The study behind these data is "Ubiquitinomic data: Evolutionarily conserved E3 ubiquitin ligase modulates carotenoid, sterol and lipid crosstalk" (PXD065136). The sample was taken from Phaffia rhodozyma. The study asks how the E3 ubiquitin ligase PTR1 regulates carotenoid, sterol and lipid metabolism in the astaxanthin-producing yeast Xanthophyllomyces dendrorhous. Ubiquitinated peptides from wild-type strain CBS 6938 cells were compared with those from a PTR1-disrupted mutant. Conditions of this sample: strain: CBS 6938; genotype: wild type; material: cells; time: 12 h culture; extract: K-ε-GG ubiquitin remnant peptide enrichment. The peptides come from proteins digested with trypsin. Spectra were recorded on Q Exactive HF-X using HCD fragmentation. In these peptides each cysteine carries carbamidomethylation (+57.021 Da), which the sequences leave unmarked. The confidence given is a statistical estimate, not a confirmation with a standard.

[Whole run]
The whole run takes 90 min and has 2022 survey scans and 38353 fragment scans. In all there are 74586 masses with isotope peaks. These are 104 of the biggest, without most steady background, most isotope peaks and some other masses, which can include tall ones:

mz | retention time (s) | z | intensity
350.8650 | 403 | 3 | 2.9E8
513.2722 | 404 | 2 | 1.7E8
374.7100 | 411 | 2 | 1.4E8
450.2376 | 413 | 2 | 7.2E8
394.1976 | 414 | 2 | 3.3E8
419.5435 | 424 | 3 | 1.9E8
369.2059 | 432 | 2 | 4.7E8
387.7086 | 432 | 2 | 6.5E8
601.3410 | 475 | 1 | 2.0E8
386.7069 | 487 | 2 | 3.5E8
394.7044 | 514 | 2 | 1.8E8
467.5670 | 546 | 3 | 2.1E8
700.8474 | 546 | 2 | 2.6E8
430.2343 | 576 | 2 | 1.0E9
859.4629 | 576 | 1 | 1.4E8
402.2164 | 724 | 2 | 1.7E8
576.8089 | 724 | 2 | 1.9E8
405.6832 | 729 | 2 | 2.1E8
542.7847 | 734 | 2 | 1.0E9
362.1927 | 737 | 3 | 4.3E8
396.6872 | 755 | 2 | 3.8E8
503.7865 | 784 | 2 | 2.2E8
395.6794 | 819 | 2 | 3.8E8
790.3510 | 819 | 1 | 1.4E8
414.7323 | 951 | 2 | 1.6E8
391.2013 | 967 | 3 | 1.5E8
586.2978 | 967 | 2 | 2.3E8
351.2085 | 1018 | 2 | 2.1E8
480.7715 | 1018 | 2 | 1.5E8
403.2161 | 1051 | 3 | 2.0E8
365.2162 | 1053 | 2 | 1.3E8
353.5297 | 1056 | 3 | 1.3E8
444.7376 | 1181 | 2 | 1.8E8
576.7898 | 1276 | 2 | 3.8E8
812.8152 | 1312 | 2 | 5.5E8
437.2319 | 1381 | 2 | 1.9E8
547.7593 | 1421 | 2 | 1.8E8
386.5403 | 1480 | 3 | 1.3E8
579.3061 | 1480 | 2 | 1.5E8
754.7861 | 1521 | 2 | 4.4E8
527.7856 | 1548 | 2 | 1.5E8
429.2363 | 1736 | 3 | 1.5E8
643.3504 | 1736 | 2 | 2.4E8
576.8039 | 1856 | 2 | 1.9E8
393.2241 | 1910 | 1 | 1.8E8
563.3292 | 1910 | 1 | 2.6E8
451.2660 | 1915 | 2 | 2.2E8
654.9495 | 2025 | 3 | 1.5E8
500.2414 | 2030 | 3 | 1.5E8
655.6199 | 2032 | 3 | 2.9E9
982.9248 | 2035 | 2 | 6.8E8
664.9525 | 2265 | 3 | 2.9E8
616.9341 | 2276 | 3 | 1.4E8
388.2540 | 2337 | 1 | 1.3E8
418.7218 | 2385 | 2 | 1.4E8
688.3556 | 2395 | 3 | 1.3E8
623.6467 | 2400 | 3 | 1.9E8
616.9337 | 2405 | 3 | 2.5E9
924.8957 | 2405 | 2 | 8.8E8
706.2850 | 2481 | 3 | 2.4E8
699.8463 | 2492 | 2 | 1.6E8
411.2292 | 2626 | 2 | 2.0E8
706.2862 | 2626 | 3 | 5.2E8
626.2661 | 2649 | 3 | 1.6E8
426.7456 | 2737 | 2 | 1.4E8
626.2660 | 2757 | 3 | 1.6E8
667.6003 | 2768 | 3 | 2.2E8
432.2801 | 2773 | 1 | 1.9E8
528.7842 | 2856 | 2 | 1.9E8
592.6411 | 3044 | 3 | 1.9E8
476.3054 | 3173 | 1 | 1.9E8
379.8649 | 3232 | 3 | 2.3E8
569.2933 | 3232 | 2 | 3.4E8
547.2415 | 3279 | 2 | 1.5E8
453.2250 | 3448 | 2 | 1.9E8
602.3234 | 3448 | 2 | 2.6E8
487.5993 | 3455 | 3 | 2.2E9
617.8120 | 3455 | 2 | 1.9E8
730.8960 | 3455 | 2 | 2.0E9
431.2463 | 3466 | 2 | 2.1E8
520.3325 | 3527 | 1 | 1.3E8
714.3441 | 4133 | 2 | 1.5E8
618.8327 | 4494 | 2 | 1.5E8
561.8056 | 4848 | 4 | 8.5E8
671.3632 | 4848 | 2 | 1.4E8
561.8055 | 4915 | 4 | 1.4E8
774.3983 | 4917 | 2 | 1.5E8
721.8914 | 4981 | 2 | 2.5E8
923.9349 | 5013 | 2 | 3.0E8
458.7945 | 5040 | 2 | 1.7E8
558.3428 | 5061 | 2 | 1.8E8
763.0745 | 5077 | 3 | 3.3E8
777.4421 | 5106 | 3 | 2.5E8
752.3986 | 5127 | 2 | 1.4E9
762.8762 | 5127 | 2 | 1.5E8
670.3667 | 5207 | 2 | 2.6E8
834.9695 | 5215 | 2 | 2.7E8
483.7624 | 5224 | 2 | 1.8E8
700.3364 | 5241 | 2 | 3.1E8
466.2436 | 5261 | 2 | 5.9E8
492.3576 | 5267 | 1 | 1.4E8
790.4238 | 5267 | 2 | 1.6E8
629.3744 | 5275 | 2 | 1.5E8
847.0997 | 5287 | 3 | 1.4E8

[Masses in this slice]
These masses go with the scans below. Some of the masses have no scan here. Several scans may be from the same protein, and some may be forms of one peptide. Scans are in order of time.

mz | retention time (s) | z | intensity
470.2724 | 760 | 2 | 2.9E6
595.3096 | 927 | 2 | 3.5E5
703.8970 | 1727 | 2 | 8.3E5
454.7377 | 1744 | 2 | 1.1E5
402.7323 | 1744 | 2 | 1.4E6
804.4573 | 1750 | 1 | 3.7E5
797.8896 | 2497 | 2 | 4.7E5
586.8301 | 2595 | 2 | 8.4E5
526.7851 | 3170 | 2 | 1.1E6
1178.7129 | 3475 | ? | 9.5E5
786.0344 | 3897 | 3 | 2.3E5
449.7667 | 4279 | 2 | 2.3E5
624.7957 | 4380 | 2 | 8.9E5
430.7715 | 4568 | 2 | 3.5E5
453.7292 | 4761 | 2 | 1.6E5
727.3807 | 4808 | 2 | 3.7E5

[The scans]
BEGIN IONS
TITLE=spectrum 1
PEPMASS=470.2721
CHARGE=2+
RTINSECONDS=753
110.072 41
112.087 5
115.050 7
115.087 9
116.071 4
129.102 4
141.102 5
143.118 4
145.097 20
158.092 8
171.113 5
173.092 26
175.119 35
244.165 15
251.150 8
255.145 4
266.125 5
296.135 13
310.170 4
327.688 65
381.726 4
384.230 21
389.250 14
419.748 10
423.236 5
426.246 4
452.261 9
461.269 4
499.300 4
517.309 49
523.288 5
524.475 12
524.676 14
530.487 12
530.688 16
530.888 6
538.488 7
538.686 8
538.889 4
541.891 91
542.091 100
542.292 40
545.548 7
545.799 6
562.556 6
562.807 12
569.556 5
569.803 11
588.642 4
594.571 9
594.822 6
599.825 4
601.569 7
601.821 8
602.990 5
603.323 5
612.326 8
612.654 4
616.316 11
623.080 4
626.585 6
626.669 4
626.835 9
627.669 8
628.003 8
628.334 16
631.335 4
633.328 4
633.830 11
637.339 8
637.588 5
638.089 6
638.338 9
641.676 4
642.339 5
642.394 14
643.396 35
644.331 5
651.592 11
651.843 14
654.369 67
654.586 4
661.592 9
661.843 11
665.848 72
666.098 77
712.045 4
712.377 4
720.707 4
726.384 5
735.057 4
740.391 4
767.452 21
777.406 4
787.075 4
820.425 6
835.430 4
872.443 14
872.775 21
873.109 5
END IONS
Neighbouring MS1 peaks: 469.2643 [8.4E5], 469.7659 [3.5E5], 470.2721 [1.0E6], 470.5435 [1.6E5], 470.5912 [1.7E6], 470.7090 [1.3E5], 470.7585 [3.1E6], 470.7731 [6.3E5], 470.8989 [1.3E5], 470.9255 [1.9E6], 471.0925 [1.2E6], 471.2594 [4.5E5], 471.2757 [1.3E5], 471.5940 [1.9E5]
Peaks accounted for:
mz,ion
175.119,y1
389.250,y3
517.309,y4
654.369,y5
327.688,y5++
767.452,y6
384.230,y6++
419.748,y7++
173.092,b2
423.236,b4
158.092,y1-NH3
499.300,y4-H2O
637.339,y5-NH3
145.097,a2
461.269,parent-H2O++
110.072,H immonium
112.087,R-NH3 immonium
Peptide matches:
* TAIHQTIR 99%
Source protein: Uncharacterized conserved protein (A0A0F7STM5, Phaffia rhodozyma)

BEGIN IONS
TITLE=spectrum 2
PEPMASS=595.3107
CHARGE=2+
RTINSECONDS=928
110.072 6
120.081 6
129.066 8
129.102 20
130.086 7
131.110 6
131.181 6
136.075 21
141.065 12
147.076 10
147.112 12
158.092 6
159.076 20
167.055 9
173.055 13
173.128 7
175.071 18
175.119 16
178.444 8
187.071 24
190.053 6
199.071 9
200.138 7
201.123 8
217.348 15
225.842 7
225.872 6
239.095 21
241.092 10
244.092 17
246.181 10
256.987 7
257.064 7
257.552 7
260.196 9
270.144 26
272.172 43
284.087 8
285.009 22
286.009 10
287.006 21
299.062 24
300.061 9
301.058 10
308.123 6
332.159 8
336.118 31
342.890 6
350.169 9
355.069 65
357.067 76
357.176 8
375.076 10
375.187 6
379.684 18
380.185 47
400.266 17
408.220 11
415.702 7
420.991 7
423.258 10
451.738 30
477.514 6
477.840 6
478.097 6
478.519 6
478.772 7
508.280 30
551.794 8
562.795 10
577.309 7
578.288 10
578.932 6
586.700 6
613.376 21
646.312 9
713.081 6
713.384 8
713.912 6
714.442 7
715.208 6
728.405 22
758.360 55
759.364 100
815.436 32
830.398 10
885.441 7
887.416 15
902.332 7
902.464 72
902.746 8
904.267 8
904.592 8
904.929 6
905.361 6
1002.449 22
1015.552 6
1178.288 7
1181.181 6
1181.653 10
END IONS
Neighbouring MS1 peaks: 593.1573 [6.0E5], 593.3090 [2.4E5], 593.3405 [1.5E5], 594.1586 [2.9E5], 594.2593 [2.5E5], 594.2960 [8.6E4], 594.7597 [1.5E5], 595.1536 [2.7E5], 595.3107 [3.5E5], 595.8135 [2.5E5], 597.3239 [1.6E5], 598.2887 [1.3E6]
Peaks accounted for:
mz,ion
175.119,y1
272.172,y2
400.266,y3
613.376,y5
728.405,y6
815.436,y7
408.220,y7++
902.464,y8
451.738,y8++
1015.552,y9
508.280,y9++
551.794,y10++
175.071,b2
375.187,b4
158.092,y1-NH3
885.441,y8-NH3
270.144,b3-H2O
357.176,b4-H2O
147.076,a2
Peptide matches:
* SSLSSDNVKPR 99%
Source protein: Elongator complex protein 4 (A0A0F7SVI8, Phaffia rhodozyma)

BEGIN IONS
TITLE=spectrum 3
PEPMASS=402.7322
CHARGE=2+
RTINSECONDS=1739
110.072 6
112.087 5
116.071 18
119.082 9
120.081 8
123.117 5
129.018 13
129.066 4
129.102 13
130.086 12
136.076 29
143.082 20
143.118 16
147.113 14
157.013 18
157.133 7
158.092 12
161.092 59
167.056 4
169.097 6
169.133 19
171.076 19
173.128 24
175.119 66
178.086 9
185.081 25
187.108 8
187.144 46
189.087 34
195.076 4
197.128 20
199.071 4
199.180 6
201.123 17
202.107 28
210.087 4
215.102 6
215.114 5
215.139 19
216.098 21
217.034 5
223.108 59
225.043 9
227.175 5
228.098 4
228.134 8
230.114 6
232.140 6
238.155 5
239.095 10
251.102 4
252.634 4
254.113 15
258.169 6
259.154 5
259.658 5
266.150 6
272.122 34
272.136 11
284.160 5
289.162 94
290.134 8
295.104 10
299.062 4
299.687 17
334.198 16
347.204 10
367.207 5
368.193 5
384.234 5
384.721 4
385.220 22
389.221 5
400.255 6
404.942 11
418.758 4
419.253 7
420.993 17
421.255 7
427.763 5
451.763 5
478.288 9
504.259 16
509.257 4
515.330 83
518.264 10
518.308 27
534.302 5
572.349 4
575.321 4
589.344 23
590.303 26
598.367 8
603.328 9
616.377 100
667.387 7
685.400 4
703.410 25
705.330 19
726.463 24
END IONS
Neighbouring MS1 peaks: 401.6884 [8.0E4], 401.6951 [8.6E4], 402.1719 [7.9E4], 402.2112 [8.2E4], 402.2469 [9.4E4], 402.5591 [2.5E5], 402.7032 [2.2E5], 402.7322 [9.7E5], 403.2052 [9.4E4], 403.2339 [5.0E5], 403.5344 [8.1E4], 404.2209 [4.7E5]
Peaks accounted for:
mz,ion
175.119,y1
232.140,y2
289.162,y3
515.330,y5
258.169,y5++
616.377,y6
703.410,y7
189.087,b2
290.134,b3
158.092,y1-NH3
215.114,y2-NH3
272.136,y3-NH3
384.234,y4-H2O
385.220,y4-NH3
598.367,y6-H2O
299.687,y6-H2O++
685.400,y7-H2O
171.076,b2-H2O
272.122,b3-H2O
161.092,a2
228.134,internal LGG
112.087,R-NH3 immonium
Peptide matches:
* TSTLLGGR 85%
* another sequence or form 15%
Source protein: Elongator complex protein 4 (A0A0F7SVI8, Phaffia rhodozyma)

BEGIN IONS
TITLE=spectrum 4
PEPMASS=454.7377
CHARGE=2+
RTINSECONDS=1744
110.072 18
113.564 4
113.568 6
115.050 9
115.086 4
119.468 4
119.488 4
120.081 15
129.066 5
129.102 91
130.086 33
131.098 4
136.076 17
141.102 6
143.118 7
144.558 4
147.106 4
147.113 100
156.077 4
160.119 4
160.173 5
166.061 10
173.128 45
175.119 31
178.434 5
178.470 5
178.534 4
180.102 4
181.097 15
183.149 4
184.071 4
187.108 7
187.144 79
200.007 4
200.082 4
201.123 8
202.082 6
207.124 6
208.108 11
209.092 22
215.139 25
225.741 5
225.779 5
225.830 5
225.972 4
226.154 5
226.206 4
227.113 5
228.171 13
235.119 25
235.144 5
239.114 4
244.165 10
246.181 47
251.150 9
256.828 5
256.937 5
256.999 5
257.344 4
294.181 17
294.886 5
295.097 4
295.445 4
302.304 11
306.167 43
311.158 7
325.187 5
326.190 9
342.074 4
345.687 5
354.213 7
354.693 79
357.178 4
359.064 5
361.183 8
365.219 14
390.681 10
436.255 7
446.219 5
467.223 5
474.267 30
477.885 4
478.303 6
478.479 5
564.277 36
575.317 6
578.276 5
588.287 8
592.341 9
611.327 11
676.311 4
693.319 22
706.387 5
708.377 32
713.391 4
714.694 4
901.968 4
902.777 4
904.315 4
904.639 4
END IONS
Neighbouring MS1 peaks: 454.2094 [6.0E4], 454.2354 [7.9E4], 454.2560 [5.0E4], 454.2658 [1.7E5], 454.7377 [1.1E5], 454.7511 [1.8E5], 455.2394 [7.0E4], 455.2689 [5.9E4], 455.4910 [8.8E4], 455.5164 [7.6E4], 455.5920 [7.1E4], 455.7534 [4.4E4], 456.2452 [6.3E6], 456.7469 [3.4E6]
Peaks accounted for:
mz,ion
147.113,y1
294.181,y2
365.219,y3
478.303,y4
592.341,y5
706.387,y6
115.050,b2
202.082,b3
129.102,y1-H2O
130.086,y1-NH3
575.317,y5-NH3
184.071,b3-H2O
120.081,F immonium
Peptide matches:
* GGSNNLAFK selected as M+1 99%
Source protein: Elongator complex protein 4 (A0A0F7SVI8, Phaffia rhodozyma)

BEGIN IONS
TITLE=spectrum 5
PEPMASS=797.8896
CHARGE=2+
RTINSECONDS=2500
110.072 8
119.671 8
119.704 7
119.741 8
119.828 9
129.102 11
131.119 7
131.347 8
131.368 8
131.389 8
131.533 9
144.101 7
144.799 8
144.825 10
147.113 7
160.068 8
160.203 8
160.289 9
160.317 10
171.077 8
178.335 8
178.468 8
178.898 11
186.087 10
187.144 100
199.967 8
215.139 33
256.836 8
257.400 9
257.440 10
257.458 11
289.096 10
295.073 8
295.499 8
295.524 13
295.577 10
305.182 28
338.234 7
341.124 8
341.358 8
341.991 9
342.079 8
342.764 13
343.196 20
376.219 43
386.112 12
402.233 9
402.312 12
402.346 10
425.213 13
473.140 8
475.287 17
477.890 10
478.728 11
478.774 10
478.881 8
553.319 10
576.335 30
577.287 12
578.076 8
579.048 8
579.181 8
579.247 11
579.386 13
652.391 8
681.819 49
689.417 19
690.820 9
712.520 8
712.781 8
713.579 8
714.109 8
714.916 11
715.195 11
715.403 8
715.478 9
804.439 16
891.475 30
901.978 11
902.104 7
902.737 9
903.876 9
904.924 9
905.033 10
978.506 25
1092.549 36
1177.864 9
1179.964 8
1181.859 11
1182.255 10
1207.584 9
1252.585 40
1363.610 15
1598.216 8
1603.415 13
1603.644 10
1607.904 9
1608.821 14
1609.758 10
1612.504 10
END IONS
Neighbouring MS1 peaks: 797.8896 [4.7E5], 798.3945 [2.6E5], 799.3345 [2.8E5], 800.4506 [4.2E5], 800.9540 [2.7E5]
Peaks accounted for:
mz,ion
147.113,y1
305.182,y3
376.219,y4
475.287,y5
576.335,y6
689.417,y7
804.439,y8
891.475,y9
978.506,y10
1092.549,y11
1252.585,y12
690.820,y13++
215.139,b2
343.196,b3
129.102,y1-H2O
1363.610,y13-NH3
681.819,y13-H2O++
187.144,a2
289.096,internal QC
Peptide matches:
* TLQCNSSDLTVAGTK 99%
Source protein: Uncharacterized conserved protein (A0A0F7STM5, Phaffia rhodozyma)

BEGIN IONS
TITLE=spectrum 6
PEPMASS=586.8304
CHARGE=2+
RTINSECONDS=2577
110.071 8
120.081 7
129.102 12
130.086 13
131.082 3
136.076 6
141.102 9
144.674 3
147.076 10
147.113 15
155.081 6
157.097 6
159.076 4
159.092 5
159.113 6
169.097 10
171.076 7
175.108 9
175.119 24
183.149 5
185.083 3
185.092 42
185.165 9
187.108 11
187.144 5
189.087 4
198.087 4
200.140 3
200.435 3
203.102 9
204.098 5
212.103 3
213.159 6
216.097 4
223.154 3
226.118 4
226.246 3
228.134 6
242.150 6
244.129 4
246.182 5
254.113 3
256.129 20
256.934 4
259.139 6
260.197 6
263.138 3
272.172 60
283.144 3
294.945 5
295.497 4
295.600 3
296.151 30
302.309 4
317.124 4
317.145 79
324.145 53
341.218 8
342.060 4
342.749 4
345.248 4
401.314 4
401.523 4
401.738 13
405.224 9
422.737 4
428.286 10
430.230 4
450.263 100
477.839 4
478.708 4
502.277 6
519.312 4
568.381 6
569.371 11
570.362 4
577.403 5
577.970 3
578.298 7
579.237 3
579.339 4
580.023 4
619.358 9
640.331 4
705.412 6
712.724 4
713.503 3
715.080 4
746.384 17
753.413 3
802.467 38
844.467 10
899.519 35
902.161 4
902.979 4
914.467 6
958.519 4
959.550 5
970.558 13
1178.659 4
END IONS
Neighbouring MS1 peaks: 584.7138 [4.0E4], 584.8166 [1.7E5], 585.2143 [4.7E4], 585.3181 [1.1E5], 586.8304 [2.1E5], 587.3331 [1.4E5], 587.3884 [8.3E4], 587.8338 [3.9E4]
Peaks accounted for:
mz,ion
147.113,y1
260.197,y2
519.312,y5
705.412,y7
802.467,y8
401.738,y8++
899.519,y9
450.263,y9++
970.558,y10
203.102,b2
129.102,y1-H2O
130.086,y1-NH3
185.092,b2-H2O
256.129,b3-H2O
175.108,a2
Peptide matches:
* TTAPPSVTASLK 99%
Source protein: Elongator complex protein 4 (A0A0F7SVI8, Phaffia rhodozyma)

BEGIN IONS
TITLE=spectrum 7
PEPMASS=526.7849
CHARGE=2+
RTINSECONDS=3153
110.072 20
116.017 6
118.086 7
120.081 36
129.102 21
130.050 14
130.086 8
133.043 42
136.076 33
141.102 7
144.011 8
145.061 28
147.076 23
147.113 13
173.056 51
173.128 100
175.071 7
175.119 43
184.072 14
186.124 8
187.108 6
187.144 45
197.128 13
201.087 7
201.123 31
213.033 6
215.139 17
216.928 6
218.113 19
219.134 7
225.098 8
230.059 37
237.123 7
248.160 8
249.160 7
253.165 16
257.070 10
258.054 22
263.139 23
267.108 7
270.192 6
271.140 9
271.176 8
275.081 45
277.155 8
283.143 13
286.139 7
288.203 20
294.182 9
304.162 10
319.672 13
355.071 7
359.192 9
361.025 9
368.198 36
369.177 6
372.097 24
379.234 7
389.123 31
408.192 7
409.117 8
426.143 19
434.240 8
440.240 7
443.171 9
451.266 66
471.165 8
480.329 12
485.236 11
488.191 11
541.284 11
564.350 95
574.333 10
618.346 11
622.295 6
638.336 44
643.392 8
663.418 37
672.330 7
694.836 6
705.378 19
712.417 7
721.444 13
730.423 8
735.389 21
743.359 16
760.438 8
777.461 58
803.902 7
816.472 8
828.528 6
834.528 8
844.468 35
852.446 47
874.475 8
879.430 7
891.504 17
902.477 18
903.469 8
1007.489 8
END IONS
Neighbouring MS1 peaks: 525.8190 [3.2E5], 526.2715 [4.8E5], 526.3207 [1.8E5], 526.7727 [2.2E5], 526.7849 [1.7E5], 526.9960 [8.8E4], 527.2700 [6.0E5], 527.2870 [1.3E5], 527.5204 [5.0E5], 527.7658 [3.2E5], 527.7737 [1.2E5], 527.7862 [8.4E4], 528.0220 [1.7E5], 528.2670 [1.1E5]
Peaks accounted for:
mz,ion
147.113,y1
248.160,y2
618.346,y6
705.378,y7
852.446,y8
201.123,b2
129.102,y1-H2O
130.086,y1-NH3
359.192,y3-H2O
173.128,a2
120.081,F immonium
Peptide matches:
* TVFSGALETK 99%
Source protein: Uncharacterized conserved protein (A0A0F7STM5, Phaffia rhodozyma)
Another precursor seems to contribute: CNNVLYIR (2+), giving y1 175.119, b2 275.081, y2 288.203, b3 389.123, y3 451.266, b4 488.191, y4 564.350, y5 663.418, y6 777.461, y7 891.504

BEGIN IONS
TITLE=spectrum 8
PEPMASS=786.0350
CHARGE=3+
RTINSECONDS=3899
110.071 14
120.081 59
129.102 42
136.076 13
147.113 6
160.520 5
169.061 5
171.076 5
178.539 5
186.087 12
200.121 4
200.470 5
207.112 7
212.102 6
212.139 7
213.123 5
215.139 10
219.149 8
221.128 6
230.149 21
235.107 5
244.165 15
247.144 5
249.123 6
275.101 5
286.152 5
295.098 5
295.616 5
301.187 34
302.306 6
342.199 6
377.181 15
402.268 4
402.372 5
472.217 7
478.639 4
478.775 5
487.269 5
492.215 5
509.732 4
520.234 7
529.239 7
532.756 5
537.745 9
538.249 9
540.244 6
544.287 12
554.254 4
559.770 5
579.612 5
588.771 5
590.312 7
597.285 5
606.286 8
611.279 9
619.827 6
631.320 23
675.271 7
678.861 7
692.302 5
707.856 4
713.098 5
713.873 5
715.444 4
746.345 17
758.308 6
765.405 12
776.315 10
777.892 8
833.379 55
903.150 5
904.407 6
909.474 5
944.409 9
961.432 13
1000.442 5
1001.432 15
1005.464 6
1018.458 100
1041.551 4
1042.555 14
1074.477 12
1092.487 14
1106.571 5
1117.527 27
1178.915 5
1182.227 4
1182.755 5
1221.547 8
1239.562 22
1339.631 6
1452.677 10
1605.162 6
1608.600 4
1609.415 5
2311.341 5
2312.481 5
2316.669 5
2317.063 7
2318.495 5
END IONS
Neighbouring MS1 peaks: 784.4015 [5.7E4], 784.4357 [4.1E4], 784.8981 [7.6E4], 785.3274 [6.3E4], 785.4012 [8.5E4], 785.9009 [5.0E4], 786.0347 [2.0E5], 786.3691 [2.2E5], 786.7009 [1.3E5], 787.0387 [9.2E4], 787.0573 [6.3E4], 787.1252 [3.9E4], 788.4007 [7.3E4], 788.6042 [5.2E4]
Peaks accounted for:
mz,ion
147.113,y1
244.165,y2
301.187,y3
487.269,y4
544.287,y5
631.320,y6
746.345,y7
833.379,y8
961.432,y9
1018.458,y10
509.732,y10++
1117.527,y11
1452.677,y14
230.149,b2
221.128,b4++
904.407,b9
1005.464,b10
1092.487,b11
1239.562,b12
129.102,y1-H2O
944.409,y9-NH3
472.217,y9-H2O++
1000.442,y10-H2O
1001.432,y10-NH3
212.139,b2-H2O
213.123,b2-NH3
1074.477,b11-H2O
537.745,b11-H2O++
1221.547,b12-H2O
611.279,b12-H2O++
186.087,internal GQ
207.112,internal SF-CO
212.102,internal PN
219.149,internal FV-CO
235.107,internal SF
247.144,internal FV
120.081,F immonium
136.076,Y immonium
538.249,b11-H2O++ M+1
Peptide matches:
* TKPNGYGGETSFVGQSDSGWGPK 99%
Source protein: Uncharacterized conserved protein (A0A0F7STM5, Phaffia rhodozyma)

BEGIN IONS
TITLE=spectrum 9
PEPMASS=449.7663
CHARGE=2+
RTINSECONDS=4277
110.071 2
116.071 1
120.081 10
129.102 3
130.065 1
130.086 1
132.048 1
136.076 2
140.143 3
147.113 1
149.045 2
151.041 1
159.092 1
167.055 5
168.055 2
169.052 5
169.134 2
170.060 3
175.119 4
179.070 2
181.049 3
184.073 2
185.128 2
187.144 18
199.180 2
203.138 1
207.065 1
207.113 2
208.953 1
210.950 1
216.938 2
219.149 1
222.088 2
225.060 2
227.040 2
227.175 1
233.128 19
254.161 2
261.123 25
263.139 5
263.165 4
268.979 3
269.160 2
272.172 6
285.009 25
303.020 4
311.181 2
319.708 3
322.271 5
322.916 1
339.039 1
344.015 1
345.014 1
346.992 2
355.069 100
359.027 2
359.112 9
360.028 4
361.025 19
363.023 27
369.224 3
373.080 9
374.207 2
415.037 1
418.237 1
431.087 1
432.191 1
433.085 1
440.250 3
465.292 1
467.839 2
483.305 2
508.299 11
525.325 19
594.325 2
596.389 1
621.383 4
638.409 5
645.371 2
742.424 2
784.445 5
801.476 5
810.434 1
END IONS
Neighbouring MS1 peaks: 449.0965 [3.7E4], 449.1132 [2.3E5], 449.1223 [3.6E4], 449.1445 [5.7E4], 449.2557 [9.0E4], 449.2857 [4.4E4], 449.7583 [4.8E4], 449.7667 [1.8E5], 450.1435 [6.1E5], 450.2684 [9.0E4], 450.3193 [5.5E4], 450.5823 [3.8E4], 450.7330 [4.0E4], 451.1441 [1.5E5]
Peaks accounted for: none made
Peptide matches: none found

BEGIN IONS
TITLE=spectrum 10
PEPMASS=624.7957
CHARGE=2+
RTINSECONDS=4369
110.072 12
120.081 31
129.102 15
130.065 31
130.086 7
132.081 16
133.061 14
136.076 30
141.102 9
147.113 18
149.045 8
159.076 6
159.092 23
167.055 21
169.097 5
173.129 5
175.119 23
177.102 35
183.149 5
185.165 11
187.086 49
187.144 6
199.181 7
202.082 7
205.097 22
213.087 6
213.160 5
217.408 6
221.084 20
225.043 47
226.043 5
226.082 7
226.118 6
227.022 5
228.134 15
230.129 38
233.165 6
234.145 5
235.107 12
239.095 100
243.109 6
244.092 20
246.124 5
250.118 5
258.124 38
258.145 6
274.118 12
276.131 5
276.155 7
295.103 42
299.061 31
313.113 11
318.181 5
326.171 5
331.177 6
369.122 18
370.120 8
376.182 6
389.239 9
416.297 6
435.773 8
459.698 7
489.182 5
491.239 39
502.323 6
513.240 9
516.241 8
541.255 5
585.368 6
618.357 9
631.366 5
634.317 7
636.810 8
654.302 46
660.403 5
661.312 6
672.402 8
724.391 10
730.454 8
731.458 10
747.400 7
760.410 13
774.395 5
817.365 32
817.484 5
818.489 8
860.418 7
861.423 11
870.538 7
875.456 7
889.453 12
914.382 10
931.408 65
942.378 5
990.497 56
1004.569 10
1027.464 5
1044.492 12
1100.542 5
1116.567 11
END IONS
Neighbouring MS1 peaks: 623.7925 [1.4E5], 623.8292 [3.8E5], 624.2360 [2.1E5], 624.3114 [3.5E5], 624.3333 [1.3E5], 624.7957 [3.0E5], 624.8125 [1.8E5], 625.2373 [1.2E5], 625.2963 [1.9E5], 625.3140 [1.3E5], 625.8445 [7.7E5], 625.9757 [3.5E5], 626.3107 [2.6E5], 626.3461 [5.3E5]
Peaks accounted for:
mz,ion
175.119,y1
491.239,y4
654.302,y5
817.365,y6
931.408,y7
1044.492,y8
205.097,b2
318.181,b3
914.382,y7-NH3
1027.464,y8-NH3
187.086,b2-H2O
177.102,a2
120.081,F immonium
136.076,Y immonium
Peptide matches:
* GFINYYGMQR 99%
Source protein: Uncharacterized conserved protein (A0A0F7STM5, Phaffia rhodozyma)

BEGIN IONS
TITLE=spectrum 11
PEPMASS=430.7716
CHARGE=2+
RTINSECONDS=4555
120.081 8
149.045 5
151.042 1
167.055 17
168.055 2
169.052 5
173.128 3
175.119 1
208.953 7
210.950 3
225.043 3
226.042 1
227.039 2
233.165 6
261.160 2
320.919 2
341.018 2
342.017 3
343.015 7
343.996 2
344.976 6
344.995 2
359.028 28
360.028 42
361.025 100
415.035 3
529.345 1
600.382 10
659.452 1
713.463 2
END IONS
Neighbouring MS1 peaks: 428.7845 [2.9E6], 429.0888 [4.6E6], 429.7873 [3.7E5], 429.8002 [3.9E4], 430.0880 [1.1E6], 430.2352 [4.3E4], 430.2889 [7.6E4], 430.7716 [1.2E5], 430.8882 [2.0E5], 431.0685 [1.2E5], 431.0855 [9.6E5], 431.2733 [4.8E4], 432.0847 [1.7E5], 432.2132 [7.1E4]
Peaks accounted for:
mz,ion
175.119,y1
529.345,y4
600.382,y5
713.463,y6
261.160,b2
233.165,a2
120.081,F immonium
Peptide matches:
* FLALQIR 90%
Source protein: Uncharacterized conserved protein (A0A0F7STM5, Phaffia rhodozyma)

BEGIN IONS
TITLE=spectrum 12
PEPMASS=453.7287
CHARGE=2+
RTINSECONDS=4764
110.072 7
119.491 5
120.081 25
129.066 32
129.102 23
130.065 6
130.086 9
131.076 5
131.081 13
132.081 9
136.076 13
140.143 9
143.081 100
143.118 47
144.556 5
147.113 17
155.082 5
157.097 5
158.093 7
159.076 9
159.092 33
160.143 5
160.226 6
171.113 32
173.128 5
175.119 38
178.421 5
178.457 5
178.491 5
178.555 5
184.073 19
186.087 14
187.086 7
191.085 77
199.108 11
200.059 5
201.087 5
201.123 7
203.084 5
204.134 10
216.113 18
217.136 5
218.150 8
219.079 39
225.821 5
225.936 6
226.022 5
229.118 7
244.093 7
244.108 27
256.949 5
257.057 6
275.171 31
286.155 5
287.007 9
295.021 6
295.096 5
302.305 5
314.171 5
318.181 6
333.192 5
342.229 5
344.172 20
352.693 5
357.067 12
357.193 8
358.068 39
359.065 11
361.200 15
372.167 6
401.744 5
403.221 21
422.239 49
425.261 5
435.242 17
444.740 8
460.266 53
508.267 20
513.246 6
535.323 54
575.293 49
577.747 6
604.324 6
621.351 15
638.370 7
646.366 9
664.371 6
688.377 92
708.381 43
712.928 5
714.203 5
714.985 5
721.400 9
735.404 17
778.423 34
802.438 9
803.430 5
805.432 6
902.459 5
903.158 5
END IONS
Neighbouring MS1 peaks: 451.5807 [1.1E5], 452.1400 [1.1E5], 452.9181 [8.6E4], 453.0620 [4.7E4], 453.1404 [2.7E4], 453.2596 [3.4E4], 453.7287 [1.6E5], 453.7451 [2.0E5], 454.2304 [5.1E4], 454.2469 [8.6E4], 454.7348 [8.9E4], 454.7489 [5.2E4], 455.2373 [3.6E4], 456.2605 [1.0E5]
Peaks accounted for:
mz,ion
175.119,y1
361.200,y2
460.266,y3
575.293,y4
688.377,y5
219.079,b2
158.093,y1-NH3
344.172,y2-NH3
191.085,a2
159.092,W immonium
Peptide matches:
* SMLDVWR 98%
Source protein: Uncharacterized conserved protein (A0A0F7STM5, Phaffia rhodozyma)
Another precursor seems to contribute: TPSLFWR (2+), giving b2 199.108, y3 508.267, y4 621.351, y5 708.381, y6 805.432

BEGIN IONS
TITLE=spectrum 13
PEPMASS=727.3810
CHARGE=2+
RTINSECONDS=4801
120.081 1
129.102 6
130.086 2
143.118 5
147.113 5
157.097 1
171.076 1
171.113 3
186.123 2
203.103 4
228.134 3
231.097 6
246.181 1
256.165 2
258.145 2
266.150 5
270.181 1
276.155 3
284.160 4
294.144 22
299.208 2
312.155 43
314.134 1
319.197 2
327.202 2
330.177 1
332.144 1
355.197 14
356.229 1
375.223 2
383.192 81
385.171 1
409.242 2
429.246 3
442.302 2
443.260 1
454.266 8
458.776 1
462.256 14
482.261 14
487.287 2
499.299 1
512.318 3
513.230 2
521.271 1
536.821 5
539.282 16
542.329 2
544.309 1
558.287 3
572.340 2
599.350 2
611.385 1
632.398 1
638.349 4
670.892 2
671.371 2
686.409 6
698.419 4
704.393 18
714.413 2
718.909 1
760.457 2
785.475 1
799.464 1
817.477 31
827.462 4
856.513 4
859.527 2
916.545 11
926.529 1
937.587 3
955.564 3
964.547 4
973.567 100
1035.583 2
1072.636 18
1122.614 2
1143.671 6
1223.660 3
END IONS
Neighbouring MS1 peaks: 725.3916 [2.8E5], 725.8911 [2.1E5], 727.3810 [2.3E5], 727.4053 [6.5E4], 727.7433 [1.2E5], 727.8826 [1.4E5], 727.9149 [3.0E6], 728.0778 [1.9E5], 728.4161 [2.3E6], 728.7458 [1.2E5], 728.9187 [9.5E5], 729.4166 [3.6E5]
Peaks accounted for:
mz,ion
147.113,y1
319.197,y3
632.398,y6
760.457,y7
454.266,y8++
964.547,y9
1035.583,y10
1122.614,y11
1223.660,y12
231.097,b2
332.144,b3
129.102,y1-H2O
130.086,y1-NH3
314.134,b3-H2O
203.103,a2
120.081,F immonium
Peptide matches:
* TETSAGFQSLLTAK 90%
Source protein: Uncharacterized conserved protein (A0A0F7STM5, Phaffia rhodozyma)

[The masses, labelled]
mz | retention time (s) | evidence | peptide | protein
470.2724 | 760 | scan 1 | TAIHQTIR | Uncharacterized conserved protein (A0A0F7STM5)
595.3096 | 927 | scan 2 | SSLSSDNVKPR | Elongator complex protein 4 (A0A0F7SVI8)
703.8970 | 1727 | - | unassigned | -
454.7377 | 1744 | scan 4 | GGSNNLAFK selected as M+1 | Elongator complex protein 4 (A0A0F7SVI8)
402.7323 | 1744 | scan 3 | TSTLLGGR | Elongator complex protein 4 (A0A0F7SVI8)
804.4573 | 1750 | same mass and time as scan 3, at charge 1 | TSTLLGGR | Elongator complex protein 4 (A0A0F7SVI8)
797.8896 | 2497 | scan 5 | TLQCNSSDLTVAGTK | Uncharacterized conserved protein (A0A0F7STM5)
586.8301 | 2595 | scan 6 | TTAPPSVTASLK | Elongator complex protein 4 (A0A0F7SVI8)
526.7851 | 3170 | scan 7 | TVFSGALETK | Uncharacterized conserved protein (A0A0F7STM5)
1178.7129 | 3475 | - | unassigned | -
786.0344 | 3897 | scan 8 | TKPNGYGGETSFVGQSDSGWGPK | Uncharacterized conserved protein (A0A0F7STM5)
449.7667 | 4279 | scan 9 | unassigned | -
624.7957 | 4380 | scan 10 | GFINYYGMQR | Uncharacterized conserved protein (A0A0F7STM5)
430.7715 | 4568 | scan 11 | FLALQIR | Uncharacterized conserved protein (A0A0F7STM5)
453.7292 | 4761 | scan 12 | SMLDVWR | Uncharacterized conserved protein (A0A0F7STM5)
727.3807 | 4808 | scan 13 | TETSAGFQSLLTAK | Uncharacterized conserved protein (A0A0F7STM5)

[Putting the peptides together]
- Scans 1, 5, 7, 8, 10, 11, 12 and 13: 8 peptides of Uncharacterized conserved protein (A0A0F7STM5, Phaffia rhodozyma). These scans cover residues 184-206, 363-380, 451-465, 483-489, 562-571, 870-876 and 895-908 of its 971 residues.
- Scans 2, 3, 4 and 6: 4 peptides of Elongator complex protein 4 (A0A0F7SVI8, Phaffia rhodozyma). These scans cover residues 357-373, 397-408 and 474-484 of its 504 residues.